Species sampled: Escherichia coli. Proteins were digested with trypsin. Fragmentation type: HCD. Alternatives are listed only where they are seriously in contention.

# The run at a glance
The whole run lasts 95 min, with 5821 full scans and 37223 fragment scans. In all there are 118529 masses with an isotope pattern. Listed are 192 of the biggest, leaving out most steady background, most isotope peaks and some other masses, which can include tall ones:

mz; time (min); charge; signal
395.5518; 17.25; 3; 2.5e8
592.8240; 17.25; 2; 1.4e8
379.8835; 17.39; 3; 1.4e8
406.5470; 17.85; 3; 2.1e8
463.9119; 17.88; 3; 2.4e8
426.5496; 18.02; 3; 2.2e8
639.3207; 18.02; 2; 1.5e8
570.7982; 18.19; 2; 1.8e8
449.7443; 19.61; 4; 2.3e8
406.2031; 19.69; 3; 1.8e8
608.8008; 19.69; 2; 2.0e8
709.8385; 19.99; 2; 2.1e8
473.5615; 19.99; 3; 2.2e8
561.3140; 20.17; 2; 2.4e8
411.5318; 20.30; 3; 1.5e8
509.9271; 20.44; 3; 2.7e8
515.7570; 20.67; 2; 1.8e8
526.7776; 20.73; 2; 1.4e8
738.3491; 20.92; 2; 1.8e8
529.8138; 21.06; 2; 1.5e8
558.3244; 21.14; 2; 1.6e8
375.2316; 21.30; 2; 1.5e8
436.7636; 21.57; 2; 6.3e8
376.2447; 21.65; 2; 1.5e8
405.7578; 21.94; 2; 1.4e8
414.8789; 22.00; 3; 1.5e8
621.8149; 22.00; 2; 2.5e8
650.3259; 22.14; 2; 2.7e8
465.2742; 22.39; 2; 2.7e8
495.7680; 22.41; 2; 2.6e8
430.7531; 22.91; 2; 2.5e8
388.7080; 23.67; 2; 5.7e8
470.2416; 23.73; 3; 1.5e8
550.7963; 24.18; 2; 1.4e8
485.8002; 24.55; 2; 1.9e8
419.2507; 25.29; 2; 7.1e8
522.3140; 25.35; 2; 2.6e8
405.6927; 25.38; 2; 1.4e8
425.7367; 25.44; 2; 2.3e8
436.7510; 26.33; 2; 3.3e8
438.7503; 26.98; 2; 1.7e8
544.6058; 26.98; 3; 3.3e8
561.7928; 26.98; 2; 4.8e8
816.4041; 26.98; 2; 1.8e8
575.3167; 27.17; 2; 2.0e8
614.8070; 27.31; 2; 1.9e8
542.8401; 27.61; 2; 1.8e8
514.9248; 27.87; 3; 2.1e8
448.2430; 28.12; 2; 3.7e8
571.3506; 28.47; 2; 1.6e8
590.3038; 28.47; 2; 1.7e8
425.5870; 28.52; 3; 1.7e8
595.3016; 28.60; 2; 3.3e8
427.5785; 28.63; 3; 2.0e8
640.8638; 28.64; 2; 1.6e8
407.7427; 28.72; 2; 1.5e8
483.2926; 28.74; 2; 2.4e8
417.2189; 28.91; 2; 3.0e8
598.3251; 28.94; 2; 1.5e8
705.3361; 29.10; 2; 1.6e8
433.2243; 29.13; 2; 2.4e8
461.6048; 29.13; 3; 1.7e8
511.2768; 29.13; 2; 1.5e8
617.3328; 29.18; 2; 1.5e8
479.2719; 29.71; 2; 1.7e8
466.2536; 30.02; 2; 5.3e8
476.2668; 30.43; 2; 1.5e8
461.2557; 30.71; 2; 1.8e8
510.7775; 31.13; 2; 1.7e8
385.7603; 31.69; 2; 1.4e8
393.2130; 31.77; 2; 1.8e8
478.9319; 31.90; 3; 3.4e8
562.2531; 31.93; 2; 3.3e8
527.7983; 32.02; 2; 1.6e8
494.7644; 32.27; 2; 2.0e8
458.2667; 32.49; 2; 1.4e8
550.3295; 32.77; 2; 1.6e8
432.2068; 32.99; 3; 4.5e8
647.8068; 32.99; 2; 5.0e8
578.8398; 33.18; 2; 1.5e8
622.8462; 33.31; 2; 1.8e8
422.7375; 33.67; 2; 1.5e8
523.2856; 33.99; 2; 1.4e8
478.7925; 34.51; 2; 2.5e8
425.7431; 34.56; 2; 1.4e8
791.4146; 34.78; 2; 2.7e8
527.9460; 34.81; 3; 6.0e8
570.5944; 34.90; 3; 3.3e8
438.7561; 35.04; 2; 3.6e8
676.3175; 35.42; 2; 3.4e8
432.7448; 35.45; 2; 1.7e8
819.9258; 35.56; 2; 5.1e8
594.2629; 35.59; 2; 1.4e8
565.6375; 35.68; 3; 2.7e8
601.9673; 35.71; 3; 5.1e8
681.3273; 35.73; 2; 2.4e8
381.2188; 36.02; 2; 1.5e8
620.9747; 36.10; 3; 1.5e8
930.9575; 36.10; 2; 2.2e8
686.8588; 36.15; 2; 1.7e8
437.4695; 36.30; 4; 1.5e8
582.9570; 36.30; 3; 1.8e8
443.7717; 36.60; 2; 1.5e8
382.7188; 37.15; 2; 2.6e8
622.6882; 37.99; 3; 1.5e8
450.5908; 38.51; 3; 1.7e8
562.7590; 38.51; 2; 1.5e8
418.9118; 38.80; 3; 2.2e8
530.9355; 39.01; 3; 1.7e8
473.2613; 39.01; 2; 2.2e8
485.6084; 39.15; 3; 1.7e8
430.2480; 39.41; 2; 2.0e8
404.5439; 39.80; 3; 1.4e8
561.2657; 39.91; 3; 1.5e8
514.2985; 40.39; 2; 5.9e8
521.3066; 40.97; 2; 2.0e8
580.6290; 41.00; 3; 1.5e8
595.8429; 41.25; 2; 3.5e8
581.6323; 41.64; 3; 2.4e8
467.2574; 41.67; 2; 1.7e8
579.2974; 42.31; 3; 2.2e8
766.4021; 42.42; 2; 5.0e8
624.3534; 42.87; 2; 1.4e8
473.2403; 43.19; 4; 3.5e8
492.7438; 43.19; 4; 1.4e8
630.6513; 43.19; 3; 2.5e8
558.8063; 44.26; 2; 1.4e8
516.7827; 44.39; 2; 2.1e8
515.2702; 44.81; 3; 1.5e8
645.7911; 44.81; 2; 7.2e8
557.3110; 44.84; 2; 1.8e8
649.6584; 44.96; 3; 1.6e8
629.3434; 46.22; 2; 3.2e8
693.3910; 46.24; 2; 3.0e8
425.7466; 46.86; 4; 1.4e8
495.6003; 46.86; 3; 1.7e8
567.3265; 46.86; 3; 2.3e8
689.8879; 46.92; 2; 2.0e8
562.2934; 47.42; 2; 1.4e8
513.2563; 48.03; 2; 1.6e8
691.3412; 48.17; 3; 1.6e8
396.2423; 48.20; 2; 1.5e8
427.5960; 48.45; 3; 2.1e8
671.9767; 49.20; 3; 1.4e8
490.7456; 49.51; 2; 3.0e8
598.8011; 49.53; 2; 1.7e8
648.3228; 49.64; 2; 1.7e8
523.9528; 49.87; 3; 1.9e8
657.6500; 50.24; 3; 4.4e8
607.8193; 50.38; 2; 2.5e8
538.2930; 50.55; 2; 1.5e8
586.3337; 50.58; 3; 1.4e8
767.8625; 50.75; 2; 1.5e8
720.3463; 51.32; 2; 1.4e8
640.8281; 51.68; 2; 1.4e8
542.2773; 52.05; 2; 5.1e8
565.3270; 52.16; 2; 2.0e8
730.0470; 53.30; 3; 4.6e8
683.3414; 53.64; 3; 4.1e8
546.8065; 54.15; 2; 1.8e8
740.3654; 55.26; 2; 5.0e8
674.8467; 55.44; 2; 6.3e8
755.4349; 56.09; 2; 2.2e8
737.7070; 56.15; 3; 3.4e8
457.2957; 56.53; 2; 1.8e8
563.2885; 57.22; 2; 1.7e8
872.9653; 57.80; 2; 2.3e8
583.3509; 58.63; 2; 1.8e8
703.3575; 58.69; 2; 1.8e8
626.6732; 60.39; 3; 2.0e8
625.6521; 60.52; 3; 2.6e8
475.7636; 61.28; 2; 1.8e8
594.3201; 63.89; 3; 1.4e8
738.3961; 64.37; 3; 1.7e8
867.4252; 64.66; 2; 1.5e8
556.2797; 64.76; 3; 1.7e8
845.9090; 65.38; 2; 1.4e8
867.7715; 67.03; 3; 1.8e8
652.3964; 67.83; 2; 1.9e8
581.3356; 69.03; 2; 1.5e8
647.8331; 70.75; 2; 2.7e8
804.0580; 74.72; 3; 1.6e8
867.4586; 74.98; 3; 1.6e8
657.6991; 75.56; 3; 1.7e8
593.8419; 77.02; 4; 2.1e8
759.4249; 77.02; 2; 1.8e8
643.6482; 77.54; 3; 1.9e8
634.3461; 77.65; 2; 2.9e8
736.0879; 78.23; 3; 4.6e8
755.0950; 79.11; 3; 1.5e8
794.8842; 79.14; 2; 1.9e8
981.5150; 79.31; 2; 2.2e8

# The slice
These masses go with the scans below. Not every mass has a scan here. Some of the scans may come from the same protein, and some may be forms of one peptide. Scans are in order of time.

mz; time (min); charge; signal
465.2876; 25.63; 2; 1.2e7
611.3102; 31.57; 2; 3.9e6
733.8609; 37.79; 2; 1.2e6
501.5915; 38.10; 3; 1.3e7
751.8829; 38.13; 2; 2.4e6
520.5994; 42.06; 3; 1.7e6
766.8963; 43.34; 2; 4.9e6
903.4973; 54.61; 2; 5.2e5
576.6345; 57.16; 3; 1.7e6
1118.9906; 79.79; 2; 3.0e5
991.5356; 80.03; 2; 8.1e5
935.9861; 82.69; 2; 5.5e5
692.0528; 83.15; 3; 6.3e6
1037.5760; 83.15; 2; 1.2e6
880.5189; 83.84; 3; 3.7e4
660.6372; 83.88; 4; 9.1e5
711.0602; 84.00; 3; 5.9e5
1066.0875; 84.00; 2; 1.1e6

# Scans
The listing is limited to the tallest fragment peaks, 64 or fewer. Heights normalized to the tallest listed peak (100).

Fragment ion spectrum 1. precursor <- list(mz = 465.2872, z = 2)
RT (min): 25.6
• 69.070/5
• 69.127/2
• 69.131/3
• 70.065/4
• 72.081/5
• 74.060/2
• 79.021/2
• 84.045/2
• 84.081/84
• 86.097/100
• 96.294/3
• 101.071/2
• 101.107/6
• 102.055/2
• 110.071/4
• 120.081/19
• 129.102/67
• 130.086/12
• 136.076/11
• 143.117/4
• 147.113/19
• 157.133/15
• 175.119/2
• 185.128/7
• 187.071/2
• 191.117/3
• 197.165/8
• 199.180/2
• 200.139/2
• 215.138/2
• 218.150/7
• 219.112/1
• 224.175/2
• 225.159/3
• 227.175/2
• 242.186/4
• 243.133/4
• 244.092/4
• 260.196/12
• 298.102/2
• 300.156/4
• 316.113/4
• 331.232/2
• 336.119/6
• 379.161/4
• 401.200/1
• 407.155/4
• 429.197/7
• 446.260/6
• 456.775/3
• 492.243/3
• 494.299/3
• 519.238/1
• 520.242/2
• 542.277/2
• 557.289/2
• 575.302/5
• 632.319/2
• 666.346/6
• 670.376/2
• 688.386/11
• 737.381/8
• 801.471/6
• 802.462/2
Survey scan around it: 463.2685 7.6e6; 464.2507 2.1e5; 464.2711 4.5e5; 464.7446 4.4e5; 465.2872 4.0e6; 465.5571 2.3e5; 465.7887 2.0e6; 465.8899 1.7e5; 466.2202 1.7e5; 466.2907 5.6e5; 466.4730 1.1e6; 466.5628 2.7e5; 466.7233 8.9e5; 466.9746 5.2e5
Best hit: KLLEGELK (almost certain)
Source protein: Aldehyde dehydrogenase B (aldB, P37685)
Identified fragments:
84.045  E-H2O immonium
84.081  K-NH3 immonium
86.097  L/I immonium
101.107  a1
102.055  E immonium
129.102  y1-H2O
130.086  y1-NH3
147.113  y1
224.175  b2-H2O
225.159  b2-NH3
242.186  b2
260.196  y2
298.102  internal EGE-H2O
300.156  internal LEG
316.113  internal EGE
429.197  internal LEGE
446.260  y4
456.775  parent-NH3 2+
557.289  y5-H2O
575.302  y5
670.376  b6
688.386  y6
801.471  y7

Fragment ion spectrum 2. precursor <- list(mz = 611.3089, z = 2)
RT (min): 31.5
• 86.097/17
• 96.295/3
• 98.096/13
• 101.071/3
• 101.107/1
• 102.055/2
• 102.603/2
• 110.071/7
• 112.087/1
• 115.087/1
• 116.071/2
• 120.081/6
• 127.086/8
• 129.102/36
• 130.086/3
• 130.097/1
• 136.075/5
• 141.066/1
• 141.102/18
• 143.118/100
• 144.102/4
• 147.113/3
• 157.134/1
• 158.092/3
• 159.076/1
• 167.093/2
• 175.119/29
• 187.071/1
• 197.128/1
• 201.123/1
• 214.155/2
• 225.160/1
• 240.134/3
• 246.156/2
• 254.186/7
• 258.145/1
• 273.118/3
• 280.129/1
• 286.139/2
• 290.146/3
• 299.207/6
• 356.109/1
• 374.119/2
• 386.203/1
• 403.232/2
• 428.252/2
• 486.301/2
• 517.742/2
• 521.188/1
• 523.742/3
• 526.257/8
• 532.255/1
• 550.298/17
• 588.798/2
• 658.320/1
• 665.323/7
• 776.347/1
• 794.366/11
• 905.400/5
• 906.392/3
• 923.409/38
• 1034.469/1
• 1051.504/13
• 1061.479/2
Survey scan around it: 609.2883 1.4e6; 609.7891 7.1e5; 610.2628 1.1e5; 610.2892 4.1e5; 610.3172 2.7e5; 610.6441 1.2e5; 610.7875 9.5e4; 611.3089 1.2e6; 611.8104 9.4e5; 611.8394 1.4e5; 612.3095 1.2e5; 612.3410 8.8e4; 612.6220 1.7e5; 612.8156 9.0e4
Best hit: (cam)-IKEEDFIDR (highly likely)
Source protein: DNA gyrase subunit A (gyrA, P0AES4)
Identified fragments:
86.097  L/I immonium
101.107  K immonium
102.055  E immonium
112.087  R-NH3 immonium
120.081  F immonium
143.118  a1
158.092  y1-NH3
175.119  y1
240.134  internal KE-H2O
258.145  internal KE
273.118  y2-NH3
290.146  y2
299.207  b2
356.109  internal EED-H2O
374.119  internal EED
386.203  y3-NH3
403.232  y3
428.252  b3
517.742  y8-NH3 2+
521.188  internal EEDF
526.257  y8 2+
550.298  y4
665.323  y5
794.366  y6
905.400  y7-H2O
923.409  y7
1034.469  y8-NH3
1051.504  y8

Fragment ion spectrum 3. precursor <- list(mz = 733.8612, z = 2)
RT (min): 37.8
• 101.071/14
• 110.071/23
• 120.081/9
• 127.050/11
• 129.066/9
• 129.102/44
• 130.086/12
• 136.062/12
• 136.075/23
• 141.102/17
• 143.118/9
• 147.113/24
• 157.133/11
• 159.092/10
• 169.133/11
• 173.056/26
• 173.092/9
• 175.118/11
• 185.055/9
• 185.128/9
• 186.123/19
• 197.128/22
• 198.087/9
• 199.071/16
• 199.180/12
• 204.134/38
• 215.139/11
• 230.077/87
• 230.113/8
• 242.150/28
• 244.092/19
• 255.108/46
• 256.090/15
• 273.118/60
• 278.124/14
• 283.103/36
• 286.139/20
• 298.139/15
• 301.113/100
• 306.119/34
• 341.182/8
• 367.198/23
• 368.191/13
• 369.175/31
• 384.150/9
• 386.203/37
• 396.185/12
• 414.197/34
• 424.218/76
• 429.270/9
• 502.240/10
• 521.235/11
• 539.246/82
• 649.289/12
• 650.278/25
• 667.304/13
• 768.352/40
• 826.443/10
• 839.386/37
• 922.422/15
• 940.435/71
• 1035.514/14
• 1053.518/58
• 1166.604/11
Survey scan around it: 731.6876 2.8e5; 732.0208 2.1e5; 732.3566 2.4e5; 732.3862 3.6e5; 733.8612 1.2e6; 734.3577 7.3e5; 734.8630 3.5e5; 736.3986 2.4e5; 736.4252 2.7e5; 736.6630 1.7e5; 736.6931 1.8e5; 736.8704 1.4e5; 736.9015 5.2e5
Best hit: GDGAILTATQN(deam)GYGK (almost certain)
Source protein: DNA gyrase subunit A (gyrA, P0AES4)
Identified fragments:
101.071  Q immonium
129.066  internal GA
129.102  y1-H2O
130.086  y1-NH3
136.075  Y immonium
147.113  y1
157.133  internal AI-CO
173.056  b2
173.092  internal TA
185.128  internal AI
186.123  y2-H2O
197.128  internal LT-H2O
204.134  y2
215.139  internal LT
230.077  b3
230.113  internal TQ
242.150  internal GAI
244.092  internal QN(deam)
273.118  a4
283.103  b4-H2O
301.113  b4
367.198  y3
386.203  a5
396.185  b5-H2O
414.197  b5
424.218  y4
539.246  y5
650.278  y6-NH3
667.304  y6
768.352  y7
839.386  y8
922.422  y9-H2O
940.435  y9
1035.514  y10-H2O
1053.518  y10
1166.604  y11

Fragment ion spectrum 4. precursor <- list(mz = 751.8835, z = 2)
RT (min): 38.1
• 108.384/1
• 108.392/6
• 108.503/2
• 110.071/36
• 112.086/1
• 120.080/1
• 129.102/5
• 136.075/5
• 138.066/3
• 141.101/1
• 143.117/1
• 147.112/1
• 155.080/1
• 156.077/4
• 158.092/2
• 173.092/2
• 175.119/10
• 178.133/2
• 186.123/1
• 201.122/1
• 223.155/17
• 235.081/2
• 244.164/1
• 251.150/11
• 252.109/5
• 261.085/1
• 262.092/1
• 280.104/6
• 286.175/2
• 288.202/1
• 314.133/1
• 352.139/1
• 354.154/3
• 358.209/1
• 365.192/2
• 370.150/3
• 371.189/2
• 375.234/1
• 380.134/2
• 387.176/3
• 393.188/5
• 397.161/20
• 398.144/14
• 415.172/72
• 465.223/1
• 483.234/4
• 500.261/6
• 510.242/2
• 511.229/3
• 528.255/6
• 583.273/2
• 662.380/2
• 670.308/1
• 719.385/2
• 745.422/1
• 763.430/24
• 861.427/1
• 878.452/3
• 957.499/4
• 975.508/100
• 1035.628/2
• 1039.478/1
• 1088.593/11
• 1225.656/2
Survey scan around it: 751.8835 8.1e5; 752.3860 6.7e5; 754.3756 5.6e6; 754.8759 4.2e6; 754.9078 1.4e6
Best hit: YNHIPDTSSLSIR (almost certain)
Source protein: Intermembrane phospholipid transport system binding protein MlaD (mlaD, P64605)
Identified fragments:
110.071  H immonium
112.086  R-NH3 immonium
136.075  Y immonium
158.092  y1-NH3
175.119  y1
201.122  internal SL
223.155  internal HI-CO
251.150  internal HI
252.109  internal NH
261.085  b2-NH3
288.202  y2
314.133  internal PDT
358.209  y3-NH3
365.192  internal NHI
375.234  y3
387.176  a3
397.161  b3-H2O
398.144  b3-NH3
415.172  b3
500.261  a4
510.242  b4-H2O
511.229  b4-NH3
528.255  b4
662.380  y6
745.422  y7-H2O
763.430  y7
861.427  y8-NH3
878.452  y8
957.499  y9-H2O
975.508  y9
1088.593  y10
1225.656  y11

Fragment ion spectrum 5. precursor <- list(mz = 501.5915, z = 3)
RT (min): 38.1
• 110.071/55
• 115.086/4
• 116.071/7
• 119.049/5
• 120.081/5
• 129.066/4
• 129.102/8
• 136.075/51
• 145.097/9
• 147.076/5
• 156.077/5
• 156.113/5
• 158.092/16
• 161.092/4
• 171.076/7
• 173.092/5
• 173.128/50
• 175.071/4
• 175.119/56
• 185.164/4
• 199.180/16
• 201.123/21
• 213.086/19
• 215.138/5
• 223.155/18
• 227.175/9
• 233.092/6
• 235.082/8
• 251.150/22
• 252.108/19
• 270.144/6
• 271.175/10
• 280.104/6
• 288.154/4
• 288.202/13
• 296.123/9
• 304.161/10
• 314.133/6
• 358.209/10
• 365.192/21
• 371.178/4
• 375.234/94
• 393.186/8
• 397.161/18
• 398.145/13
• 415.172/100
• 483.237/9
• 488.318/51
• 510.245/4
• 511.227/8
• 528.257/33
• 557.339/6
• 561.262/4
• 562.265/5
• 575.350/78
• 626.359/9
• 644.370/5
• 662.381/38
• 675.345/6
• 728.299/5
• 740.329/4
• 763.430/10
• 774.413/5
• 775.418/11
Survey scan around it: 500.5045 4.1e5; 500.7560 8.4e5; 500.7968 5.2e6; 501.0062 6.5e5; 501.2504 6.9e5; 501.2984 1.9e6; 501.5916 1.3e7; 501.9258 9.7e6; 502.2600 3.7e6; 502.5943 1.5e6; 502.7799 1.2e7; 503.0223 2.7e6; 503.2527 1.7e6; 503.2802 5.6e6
Same neutral mass as scan 4, in a different charge state and at about the same time. Recurring here: scan 4's b3, b4, y1, y2, y3, y6 and y7.
Best hit: YNHIPDTSSLSIR (almost certain)
Source protein: Intermembrane phospholipid transport system binding protein MlaD (mlaD, P64605)
Identified fragments:
110.071  H immonium
136.075  Y immonium
147.076  internal SS-CO
158.092  y1-NH3
173.128  internal SL-CO
175.071  internal SS
175.119  y1
201.123  internal SL
213.086  internal PD
223.155  internal HI-CO
251.150  internal HI
252.108  internal NH
270.144  internal SSL-H2O
271.175  y2-NH3
288.154  internal SSL
288.202  y2
296.123  internal PDT-H2O
314.133  internal PDT
358.209  y3-NH3
365.192  internal NHI
375.234  y3
397.161  b3-H2O
398.145  b3-NH3
415.172  b3
488.318  y4
510.245  b4-H2O
511.227  b4-NH3
528.257  b4
557.339  y5-H2O
575.350  y5
644.370  y6-H2O
662.381  y6
740.329  b6
763.430  y7

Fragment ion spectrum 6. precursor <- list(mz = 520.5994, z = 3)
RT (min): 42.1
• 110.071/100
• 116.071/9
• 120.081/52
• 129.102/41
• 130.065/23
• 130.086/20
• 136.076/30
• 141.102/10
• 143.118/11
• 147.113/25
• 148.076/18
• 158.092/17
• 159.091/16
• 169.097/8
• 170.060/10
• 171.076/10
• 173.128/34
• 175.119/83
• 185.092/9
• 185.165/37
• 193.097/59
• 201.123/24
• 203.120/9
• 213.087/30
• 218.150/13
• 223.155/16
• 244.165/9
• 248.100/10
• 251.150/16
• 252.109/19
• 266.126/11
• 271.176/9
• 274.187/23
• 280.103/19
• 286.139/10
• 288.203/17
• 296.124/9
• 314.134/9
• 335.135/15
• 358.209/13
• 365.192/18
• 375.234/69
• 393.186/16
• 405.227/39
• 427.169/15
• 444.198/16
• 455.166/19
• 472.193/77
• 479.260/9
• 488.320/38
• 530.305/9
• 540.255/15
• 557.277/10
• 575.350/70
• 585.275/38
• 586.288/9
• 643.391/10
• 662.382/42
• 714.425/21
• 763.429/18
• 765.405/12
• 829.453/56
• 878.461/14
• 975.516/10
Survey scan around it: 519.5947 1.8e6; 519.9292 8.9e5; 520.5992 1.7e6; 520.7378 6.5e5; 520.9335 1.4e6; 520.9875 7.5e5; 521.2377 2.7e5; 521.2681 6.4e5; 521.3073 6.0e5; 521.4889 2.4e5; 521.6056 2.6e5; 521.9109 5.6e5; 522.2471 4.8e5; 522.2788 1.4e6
Compared with scan 5, this peptide measures about 57.02 Da heavier. The peaks in common include that scan's y1, y2, y3, y4, y5, y6 and y7. Moved by the same mass: scan 5's b3 to 472.193, b4 to 585.275.
Best hit: (cam)-YNHIPDTSSLSIR (more likely than not)
Source protein: Intermembrane phospholipid transport system binding protein MlaD (mlaD, P64605), if the peptide is right
Identified fragments:
110.071  H immonium
136.076  Y immonium
158.092  y1-NH3
173.128  internal SL-CO
175.119  y1
185.092  internal PD-CO
193.097  a1
201.123  internal SL
213.087  internal PD
223.155  internal HI-CO
251.150  internal HI
252.109  internal NH
271.176  y2-NH3
288.203  y2
296.124  internal PDT-H2O
314.134  internal PDT
335.135  b2
358.209  y3-NH3
365.192  internal NHI
375.234  y3
444.198  a3
455.166  b3-NH3
472.193  b3
488.320  y4
575.350  y5
585.275  b4
662.382  y6
763.429  y7
878.461  y8
975.516  y9

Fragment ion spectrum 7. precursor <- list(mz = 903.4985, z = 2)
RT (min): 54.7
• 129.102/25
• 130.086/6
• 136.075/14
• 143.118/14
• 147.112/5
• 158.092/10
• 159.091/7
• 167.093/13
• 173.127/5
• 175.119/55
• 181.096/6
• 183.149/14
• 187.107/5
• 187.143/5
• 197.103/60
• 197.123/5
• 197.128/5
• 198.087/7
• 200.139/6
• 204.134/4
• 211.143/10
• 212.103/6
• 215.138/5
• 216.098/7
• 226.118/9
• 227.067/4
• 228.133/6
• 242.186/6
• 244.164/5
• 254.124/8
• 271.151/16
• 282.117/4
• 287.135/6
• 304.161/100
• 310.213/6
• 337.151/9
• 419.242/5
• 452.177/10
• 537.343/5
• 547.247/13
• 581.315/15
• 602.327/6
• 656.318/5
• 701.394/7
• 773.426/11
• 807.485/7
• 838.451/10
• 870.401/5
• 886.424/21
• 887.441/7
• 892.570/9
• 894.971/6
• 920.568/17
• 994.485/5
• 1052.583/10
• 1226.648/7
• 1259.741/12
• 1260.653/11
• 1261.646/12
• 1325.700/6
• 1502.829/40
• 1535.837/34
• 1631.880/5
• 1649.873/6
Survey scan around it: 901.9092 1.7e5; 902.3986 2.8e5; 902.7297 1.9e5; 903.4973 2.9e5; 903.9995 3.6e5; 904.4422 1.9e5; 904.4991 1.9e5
Best hit: (cam)-GRPIVNLLPLEQDER (about even)
Source protein: DNA gyrase subunit A (gyrA, P0AES4), if the peptide is right
Identified fragments:
158.092  y1-NH3
175.119  y1
183.149  internal PI-CO
200.139  internal NL-CO
211.143  internal PI
228.133  internal NL
254.124  b2-NH3
271.151  b2
287.135  y2-NH3
304.161  y2
310.213  internal PIV
537.343  internal PIVNL
547.247  y4
807.485  b7
886.424  y7
892.570  a8
894.971  parent-NH3 2+
920.568  b8
1226.648  y10
1259.741  b11
1325.700  y11
1502.829  b13
1535.837  y13
1631.880  b14

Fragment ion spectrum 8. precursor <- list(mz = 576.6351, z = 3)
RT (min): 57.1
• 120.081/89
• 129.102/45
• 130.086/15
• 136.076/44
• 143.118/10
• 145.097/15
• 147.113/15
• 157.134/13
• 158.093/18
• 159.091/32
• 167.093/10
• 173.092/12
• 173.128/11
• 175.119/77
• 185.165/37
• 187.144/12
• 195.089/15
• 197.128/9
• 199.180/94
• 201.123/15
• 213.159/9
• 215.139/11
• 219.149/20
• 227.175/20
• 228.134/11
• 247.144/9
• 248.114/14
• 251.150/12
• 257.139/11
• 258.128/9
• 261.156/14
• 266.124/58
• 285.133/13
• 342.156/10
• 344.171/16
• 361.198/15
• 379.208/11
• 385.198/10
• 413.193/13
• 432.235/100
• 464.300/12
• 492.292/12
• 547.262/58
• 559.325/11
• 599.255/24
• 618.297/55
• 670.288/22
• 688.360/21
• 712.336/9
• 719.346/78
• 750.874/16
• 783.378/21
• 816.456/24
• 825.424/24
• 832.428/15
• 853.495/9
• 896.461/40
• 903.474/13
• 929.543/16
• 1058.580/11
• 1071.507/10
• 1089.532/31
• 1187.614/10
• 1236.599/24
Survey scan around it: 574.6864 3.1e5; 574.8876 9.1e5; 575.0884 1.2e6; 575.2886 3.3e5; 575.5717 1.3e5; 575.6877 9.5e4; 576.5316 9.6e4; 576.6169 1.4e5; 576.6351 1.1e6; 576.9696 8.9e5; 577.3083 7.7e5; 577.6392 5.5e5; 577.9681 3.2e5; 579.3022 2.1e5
Best hit: LIAGHFGEALTADAWR (almost certain)
Source protein: Putrescine export system ATP-binding protein SapF (sapF, P0AAH8)
Identified fragments:
120.081  F immonium
145.097  internal TA-CO
158.093  y1-NH3
159.091  W immonium
167.093  internal GH-CO
173.092  internal TA
175.119  y1
187.144  internal LT-CO
195.089  internal GH
197.128  internal LT-H2O
199.180  a2
215.139  internal LT
227.175  b2
257.139  internal HF-CO
266.124  internal AGH
285.133  internal HF
342.156  internal GHF
344.171  y2-NH3
361.198  y2
379.208  internal IAGH
413.193  internal AGHF
432.235  y3
464.300  a5
492.292  b5
547.262  y4
618.297  y5
719.346  y6
825.424  b8
832.428  y7
896.461  b9
903.474  y8
1089.532  y10
1236.599  y11
Probable co-eluting peptide: IVQAMEEIKEELAAR (3+), giving b2 213.159, y6 688.360, y7 816.456, y8 929.543, y9 1058.580

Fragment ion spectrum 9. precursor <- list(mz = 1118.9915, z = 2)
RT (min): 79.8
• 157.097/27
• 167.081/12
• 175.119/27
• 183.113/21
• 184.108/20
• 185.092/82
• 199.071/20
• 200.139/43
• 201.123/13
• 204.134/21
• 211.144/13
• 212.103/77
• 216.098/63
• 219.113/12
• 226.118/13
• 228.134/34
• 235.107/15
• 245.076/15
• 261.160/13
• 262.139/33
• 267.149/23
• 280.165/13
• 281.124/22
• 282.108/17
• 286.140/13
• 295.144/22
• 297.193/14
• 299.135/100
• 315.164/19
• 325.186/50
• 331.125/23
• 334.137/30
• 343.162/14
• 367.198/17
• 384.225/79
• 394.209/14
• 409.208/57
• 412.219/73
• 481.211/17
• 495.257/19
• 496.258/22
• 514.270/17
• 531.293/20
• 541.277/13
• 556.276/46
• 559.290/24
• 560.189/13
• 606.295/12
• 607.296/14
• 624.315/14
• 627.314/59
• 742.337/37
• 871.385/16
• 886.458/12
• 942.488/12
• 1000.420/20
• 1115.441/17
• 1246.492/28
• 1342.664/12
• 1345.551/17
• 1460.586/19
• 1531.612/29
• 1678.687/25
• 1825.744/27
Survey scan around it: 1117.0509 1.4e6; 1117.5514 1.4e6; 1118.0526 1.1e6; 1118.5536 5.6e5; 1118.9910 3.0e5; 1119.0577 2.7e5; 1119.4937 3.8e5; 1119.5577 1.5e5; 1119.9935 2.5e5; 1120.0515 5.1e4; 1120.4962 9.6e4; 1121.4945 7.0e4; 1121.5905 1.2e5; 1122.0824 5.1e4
Best hit: SPNIFFADVMDEEDAFFDK (almost certain)
Source protein: Aldehyde dehydrogenase B (aldB, P37685)
Identified fragments:
157.097  a2
167.081  b2-H2O
184.108  internal PN-CO
185.092  b2
200.139  internal NI-CO
212.103  internal PN
219.113  internal FA
228.134  internal NI
245.076  internal DE
261.160  internal IF
262.139  y2
267.149  internal FF-CO
281.124  b3-H2O
282.108  b3-NH3
286.140  internal ADV
295.144  internal FF
299.135  b3
325.186  internal PNI
334.137  internal FAD
384.225  a4
394.209  b4-H2O
409.208  y3
412.219  b4
481.211  internal FFAD
531.293  a5
541.277  b5-H2O
556.276  y4
559.290  b5
627.314  y5
742.337  y6
871.385  y7
1000.420  y8
1115.441  y9
1246.492  y10
1345.551  y11
1460.586  y12
1531.612  y13
1678.687  y14
1825.744  y15

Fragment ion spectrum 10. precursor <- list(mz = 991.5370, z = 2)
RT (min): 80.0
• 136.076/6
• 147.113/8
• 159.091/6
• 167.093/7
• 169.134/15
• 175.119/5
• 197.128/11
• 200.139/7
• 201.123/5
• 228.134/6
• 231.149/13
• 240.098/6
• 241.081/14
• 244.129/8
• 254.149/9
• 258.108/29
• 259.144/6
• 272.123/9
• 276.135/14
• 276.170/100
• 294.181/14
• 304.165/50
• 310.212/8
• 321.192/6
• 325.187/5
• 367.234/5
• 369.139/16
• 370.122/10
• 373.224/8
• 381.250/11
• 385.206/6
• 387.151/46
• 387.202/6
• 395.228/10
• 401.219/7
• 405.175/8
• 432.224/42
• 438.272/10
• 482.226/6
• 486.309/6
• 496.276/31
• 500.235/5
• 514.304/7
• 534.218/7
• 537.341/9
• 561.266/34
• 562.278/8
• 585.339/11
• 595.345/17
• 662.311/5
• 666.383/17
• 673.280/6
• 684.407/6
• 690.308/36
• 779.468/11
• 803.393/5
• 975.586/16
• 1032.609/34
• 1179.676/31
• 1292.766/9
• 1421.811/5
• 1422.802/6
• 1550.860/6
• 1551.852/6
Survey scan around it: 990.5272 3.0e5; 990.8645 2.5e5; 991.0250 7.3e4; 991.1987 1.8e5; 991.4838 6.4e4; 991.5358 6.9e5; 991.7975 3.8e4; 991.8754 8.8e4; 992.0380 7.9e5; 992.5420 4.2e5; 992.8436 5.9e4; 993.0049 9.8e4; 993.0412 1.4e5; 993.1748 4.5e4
Best hit: (cam)-VFQEEIFGPVLAVTTFK (more likely than not)
Source protein: Aldehyde dehydrogenase B (aldB, P37685), if the peptide is right
Identified fragments:
147.113  y1
169.134  internal PV-CO
197.128  internal PV
201.123  internal VT
240.098  internal QE-H2O
254.149  internal GPV
258.108  internal QE
276.135  internal FQ
276.170  a2
294.181  y2
304.165  b2
310.212  internal PVL
367.234  internal GPVL
369.139  internal QEE-H2O
381.250  internal PVLA
387.151  internal QEE
395.228  y3
401.219  internal FGPV
405.175  internal FQE
432.224  b3
496.276  y4
500.235  internal QEEI
534.218  internal FQEE
561.266  b4
595.345  y5
662.311  a5
666.383  y6
673.280  b5-NH3
690.308  b5
779.468  y7
803.393  b6
975.586  y9
1032.609  y10
1179.676  y11
1292.766  y12
1421.811  y13
1422.802  y13 M+1

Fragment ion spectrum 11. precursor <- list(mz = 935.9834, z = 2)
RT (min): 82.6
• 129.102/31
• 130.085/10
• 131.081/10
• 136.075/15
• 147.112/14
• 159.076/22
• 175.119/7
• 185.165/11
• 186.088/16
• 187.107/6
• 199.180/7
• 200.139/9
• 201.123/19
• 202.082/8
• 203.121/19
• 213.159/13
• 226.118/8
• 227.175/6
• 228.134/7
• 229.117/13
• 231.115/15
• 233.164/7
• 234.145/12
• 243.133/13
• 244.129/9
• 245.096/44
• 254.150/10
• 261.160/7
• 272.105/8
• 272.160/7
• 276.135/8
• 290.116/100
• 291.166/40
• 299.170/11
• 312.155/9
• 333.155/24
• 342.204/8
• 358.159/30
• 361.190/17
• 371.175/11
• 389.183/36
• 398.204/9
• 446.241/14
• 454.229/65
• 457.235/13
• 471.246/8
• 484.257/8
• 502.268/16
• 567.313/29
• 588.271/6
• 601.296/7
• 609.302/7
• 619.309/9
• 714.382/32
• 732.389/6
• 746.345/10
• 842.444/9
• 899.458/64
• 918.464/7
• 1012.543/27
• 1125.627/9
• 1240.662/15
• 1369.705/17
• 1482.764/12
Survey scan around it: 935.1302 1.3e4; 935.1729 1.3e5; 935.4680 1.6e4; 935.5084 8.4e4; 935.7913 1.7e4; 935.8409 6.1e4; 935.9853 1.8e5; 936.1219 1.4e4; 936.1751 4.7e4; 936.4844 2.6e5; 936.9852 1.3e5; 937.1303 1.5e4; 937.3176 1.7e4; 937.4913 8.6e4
Best hit: SAMVLEDLIGQFLYGSK (almost certain)
Source protein: Intermembrane phospholipid transport system binding protein MlaD (mlaD, P64605)
Identified fragments:
129.102  y1-H2O
130.085  y1-NH3
131.081  a2
136.075  Y immonium
147.112  y1
159.076  b2
185.165  internal VL-CO
186.088  internal GQ
199.180  internal LI-CO
201.123  internal DL-CO
203.121  internal MV-CO
213.159  internal VL
227.175  internal LI
229.117  internal DL
231.115  internal MV
233.164  internal FL-CO
234.145  y2
243.133  internal LE
261.160  internal FL
272.105  b3-H2O
276.135  internal QF
290.116  b3
291.166  y3
299.170  internal IGQ
333.155  internal GQF
342.204  internal VLE
358.159  internal LED
361.190  a4
371.175  b4-H2O
389.183  b4
446.241  internal IGQF
454.229  y4
471.246  internal LEDL
484.257  b5-H2O
502.268  b5
567.313  y5
714.382  y6
746.345  b7
842.444  y7
899.458  y8
1012.543  y9
1125.627  y10
1240.662  y11
1369.705  y12

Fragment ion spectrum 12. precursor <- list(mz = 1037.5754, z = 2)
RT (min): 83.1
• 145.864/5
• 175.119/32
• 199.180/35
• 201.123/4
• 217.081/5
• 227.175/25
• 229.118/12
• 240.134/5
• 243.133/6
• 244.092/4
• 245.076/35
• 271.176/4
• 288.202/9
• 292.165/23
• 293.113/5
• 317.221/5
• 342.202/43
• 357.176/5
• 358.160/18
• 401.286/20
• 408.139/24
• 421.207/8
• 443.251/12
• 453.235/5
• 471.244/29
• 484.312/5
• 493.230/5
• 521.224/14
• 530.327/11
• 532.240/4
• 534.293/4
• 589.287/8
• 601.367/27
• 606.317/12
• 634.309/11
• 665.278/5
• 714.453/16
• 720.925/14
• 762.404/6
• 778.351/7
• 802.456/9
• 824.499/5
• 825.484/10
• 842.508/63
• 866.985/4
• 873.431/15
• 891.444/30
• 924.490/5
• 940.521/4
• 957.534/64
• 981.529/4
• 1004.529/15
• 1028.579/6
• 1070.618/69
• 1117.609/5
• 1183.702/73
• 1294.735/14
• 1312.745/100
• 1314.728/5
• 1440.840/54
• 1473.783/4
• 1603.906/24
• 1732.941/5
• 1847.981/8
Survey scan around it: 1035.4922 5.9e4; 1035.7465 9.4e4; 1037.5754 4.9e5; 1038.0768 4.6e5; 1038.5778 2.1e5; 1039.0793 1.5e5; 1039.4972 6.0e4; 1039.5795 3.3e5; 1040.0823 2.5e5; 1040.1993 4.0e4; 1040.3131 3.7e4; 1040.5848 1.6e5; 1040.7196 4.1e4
Best hit: LLDEYKELLDQIAELLR (almost certain)
Source protein: DNA gyrase subunit A (gyrA, P0AES4)
Identified fragments:
175.119  y1
199.180  a2
201.123  internal LD-CO
217.081  internal DE-CO
227.175  b2
229.118  internal LD
243.133  internal EL
244.092  internal DQ
245.076  internal DE
271.176  y2-NH3
288.202  y2
292.165  internal YK
293.113  internal EY
342.202  b3
357.176  internal LDQ
358.160  internal LDE
401.286  y3
408.139  internal DEY
421.207  internal EYK
443.251  a4
453.235  b4-H2O
471.244  b4
484.312  internal KELL
521.224  internal LDEY
530.327  y4
534.293  internal YKEL
601.367  y5
634.309  b5
714.453  y6
720.925  y12 2+
762.404  b6
802.456  y13 2+
824.499  y7-H2O
825.484  y7-NH3
842.508  y7
873.431  b7-H2O
891.444  b7
924.490  y15 2+
957.534  y8
1004.529  b8
1070.618  y9
1117.609  b9
1183.702  y10
1294.735  y11-H2O
1312.745  y11
1440.840  y12
1473.783  b12
1603.906  y13
1732.941  y14
1847.981  y15

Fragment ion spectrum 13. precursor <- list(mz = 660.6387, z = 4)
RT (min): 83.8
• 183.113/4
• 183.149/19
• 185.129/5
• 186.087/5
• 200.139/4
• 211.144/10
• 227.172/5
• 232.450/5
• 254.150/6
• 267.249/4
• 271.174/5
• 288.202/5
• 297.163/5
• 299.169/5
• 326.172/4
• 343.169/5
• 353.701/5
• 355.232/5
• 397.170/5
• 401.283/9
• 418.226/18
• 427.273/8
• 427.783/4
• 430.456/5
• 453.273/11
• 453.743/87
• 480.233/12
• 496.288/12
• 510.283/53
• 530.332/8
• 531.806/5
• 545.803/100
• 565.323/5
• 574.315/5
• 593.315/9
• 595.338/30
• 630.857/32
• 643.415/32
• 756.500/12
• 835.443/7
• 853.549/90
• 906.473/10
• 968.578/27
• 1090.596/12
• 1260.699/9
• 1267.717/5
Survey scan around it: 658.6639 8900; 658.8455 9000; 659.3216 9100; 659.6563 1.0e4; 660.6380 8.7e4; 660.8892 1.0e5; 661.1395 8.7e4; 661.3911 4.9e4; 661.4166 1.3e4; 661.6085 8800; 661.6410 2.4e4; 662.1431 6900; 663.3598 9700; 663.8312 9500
Best hit: DRAHILEALAVALANIDPIIELIR (almost certain)
Source protein: DNA gyrase subunit A (gyrA, P0AES4)
Identified fragments:
183.149  internal PI-CO
185.129  internal AL
186.087  internal AN
211.144  internal PI
271.174  y2-NH3
288.202  y2
297.163  b5 2+
299.169  internal LAN
326.172  internal IDP
343.169  b3
353.701  b6 2+
355.232  internal ALAV
401.283  y3
418.226  b7 2+
427.273  y7 2+
453.273  internal PIIE
453.743  b8 2+
480.233  b4
510.283  b9 2+
530.332  y4
545.803  b10 2+
565.323  a5
593.315  b5
595.338  b11 2+
630.857  b12 2+
643.415  y5
756.500  y6
835.443  b7
853.549  y7
906.473  b8
968.578  y8
1090.596  b10
1260.699  b12

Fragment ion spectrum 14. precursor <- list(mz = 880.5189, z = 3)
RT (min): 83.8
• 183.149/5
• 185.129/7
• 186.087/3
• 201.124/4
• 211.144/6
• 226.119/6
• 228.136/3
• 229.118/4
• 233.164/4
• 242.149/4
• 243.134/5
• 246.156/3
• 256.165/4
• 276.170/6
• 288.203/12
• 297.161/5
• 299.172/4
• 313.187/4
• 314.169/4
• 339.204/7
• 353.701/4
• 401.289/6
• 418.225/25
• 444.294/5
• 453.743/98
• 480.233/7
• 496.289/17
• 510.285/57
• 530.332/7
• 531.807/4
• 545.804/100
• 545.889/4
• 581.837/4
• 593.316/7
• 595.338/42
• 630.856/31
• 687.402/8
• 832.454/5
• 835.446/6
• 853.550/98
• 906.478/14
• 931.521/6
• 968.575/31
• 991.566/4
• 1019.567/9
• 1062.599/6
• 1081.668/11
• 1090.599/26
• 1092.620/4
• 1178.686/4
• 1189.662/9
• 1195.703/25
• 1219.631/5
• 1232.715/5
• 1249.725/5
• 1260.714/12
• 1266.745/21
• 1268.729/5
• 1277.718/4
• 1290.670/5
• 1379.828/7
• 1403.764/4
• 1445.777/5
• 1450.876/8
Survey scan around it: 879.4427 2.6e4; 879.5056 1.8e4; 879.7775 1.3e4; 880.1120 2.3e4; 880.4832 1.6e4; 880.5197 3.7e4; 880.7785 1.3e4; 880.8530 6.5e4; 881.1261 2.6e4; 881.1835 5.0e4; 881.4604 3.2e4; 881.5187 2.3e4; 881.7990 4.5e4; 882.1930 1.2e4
The same neutral mass as scan 13, in a different charge state and at about the same time. The peaks in common include scan 13's b11 2+, b12, b12 2+, y2, y3, y4, y7 and y8.
Best hit: DRAHILEALAVALANIDPIIELIR (highly likely)
Source protein: DNA gyrase subunit A (gyrA, P0AES4)
Identified fragments:
183.149  internal PI-CO
185.129  internal AL
186.087  internal AN
201.124  internal ID-CO
211.144  internal PI
228.136  internal NI
229.118  internal ID
242.149  internal AVA
243.134  internal LE
256.165  internal ALA
288.203  y2
297.161  b5 2+
299.172  internal LAN
314.169  internal LEA
353.701  b6 2+
401.289  y3
418.225  b7 2+
453.743  b8 2+
480.233  b4
510.285  b9 2+
530.332  y4
545.804  b10 2+
593.316  b5
595.338  b11 2+
630.856  b12 2+
687.402  b13 2+
835.446  b7
853.550  y7
906.478  b8
968.575  y8
991.566  a9
1019.567  b9
1062.599  a10
1081.668  y9
1090.599  b10
1178.686  y10-NH3
1189.662  b11
1195.703  y10
1232.715  a12
1249.725  y11-NH3
1260.714  b12
1266.745  y11
1379.828  y12
1450.876  y13

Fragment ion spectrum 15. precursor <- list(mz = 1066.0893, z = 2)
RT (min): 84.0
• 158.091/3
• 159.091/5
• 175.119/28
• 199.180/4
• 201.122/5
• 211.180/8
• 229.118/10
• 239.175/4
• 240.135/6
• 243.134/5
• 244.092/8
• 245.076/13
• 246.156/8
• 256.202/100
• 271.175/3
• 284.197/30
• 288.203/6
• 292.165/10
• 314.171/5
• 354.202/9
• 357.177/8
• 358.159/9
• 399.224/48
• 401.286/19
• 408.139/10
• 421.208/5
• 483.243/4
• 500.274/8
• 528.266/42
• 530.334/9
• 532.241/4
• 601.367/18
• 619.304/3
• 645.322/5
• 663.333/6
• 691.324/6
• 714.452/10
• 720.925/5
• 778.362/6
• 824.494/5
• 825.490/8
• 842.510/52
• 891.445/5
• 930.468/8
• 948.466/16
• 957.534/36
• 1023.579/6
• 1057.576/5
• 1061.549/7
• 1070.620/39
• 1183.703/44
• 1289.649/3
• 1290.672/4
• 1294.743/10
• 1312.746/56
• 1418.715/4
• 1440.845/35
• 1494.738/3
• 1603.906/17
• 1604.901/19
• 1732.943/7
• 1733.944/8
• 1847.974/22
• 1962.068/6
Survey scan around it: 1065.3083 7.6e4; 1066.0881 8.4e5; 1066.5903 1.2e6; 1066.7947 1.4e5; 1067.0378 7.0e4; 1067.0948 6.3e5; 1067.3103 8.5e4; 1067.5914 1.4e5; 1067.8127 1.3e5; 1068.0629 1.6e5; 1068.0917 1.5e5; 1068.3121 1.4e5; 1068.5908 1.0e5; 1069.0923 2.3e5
Against scan 12, the neutral mass is about 57.03 Da heavier. The peaks in common include that scan's y9, y10, y11, y12, y12 2+, y13, y14 and y15. Shifted by that mass: that scan's b2 to 284.197, b3 to 399.224, b4 to 528.266, b5 to 691.324, b7 to 948.466.
Best hit: (cam)-LLDEYKELLDQIAELLR (more likely than not)
Source protein: DNA gyrase subunit A (gyrA, P0AES4), if the peptide is right
Identified fragments:
158.091  y1-NH3
175.119  y1
201.122  internal LD-CO
229.118  internal LD
243.134  internal EL
244.092  internal DQ
245.076  internal DE
256.202  a2
271.175  y2-NH3
284.197  b2
288.203  y2
292.165  internal YK
314.171  internal IAE
357.177  internal LDQ
358.159  internal LDE
399.224  b3
401.286  y3
408.139  internal DEY
421.208  internal EYK
500.274  a4
528.266  b4
530.334  y4
601.367  y5
663.333  a5
691.324  b5
714.452  y6
720.925  y12 2+
824.494  y7-H2O
825.490  y7-NH3
842.510  y7
948.466  b7
957.534  y8
1057.576  parent-NH3 2+
1061.549  b8
1070.620  y9
1183.703  y10
1294.743  y11-H2O
1312.746  y11
1440.845  y12
1603.906  y13
1604.901  y13 M+1
1732.943  y14
1733.944  y14 M+1
1847.974  y15

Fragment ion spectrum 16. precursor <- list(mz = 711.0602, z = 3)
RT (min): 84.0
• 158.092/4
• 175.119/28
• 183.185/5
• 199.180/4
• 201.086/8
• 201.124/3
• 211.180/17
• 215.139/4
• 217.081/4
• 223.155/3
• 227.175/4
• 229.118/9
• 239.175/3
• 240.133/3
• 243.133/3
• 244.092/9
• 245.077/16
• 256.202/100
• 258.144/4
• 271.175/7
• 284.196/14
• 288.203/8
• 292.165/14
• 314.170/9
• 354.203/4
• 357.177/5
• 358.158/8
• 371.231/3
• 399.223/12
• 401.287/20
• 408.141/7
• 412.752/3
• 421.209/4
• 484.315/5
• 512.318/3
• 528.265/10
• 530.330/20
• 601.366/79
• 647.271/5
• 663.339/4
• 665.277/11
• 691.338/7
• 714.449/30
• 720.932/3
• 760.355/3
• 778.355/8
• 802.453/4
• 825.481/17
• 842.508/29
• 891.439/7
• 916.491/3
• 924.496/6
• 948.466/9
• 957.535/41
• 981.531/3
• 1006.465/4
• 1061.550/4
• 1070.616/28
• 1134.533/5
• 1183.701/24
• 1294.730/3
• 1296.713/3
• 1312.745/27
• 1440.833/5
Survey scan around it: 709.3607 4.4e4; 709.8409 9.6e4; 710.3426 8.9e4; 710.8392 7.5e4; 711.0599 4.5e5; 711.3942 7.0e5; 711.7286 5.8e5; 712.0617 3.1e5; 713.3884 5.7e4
Against scan 12, this peptide measures about 57.02 Da heavier. Shared peaks include scan 12's y7, y8, y9, y10, y11, y12, y13 2+ and y15 2+. Moved by the same mass: that scan's b2 to 284.196, b3 to 399.223, b4 to 528.265, b7 to 948.466, b8 to 1061.550.
Best hit: (cam)-LLDEYKELLDQIAELLR (more likely than not)
Source protein: DNA gyrase subunit A (gyrA, P0AES4), if the peptide is right
Identified fragments:
158.092  y1-NH3
175.119  y1
199.180  internal LL-CO
201.086  internal AE
201.124  internal LD-CO
215.139  internal EL-CO
217.081  internal DE-CO
227.175  internal LL
229.118  internal LD
240.133  internal KE-H2O
243.133  internal EL
244.092  internal DQ
245.077  internal DE
256.202  a2
258.144  internal KE
271.175  y2-NH3
284.196  b2
288.203  y2
292.165  internal YK
314.170  internal IAE
357.177  internal LDQ
358.158  internal LDE
371.231  a3
399.223  b3
401.287  y3
408.141  internal DEY
412.752  y7-H2O 2+
421.209  internal EYK
484.315  internal KELL
512.318  y4-H2O
528.265  b4
530.330  y4
601.366  y5
714.449  y6
802.453  y13 2+
825.481  y7-NH3
842.508  y7
924.496  y15 2+
948.466  b7
957.535  y8
1061.550  b8
1070.616  y9
1183.701  y10
1294.730  y11-H2O
1312.745  y11
1440.833  y12

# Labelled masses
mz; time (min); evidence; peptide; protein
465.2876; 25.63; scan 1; KLLEGELK; aldB
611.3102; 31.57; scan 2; (cam)-IKEEDFIDR; gyrA
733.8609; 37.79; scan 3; GDGAILTATQN(deam)GYGK; gyrA
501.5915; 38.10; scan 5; YNHIPDTSSLSIR; mlaD
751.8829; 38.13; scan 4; YNHIPDTSSLSIR; mlaD
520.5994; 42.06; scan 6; (cam)-YNHIPDTSSLSIR (uncertain); mlaD, if the peptide is right
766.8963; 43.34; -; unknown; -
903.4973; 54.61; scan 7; (cam)-GRPIVNLLPLEQDER (uncertain); gyrA, if the peptide is right
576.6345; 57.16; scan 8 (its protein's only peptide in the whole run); LIAGHFGEALTADAWR; sapF (rests on one peptide)
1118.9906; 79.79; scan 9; SPNIFFADVMDEEDAFFDK; aldB
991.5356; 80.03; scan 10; (cam)-VFQEEIFGPVLAVTTFK (uncertain); aldB, if the peptide is right
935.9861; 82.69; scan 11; SAMVLEDLIGQFLYGSK; mlaD
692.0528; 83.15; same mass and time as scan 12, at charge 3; LLDEYKELLDQIAELLR; gyrA
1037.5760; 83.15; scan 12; LLDEYKELLDQIAELLR; gyrA
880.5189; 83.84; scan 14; DRAHILEALAVALANIDPIIELIR; gyrA
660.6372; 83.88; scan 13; DRAHILEALAVALANIDPIIELIR; gyrA
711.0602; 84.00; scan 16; (cam)-LLDEYKELLDQIAELLR (uncertain); gyrA, if the peptide is right
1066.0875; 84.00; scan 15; (cam)-LLDEYKELLDQIAELLR (uncertain); gyrA, if the peptide is right

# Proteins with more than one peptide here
- Scans 1 and 9: 2 peptides of Aldehyde dehydrogenase B (aldB, P37685). These scans cover residues 273-291 and 379-386 of its 512 residues. Scan 10 may belong here too.
- Scans 2, 3, 12, 13 and 14: 4 peptides of DNA gyrase subunit A (gyrA, P0AES4). These scans cover residues 375-398, 474-490, 572-580 and 740-754 of its 875 residues. Scans 7, 15 and 16 may belong here too.
- Scans 4, 5 and 11: 2 peptides of Intermembrane phospholipid transport system binding protein MlaD (mlaD, P64605). These scans cover residues 90-102 and 139-155 of its 183 residues. Scan 6 may belong here too.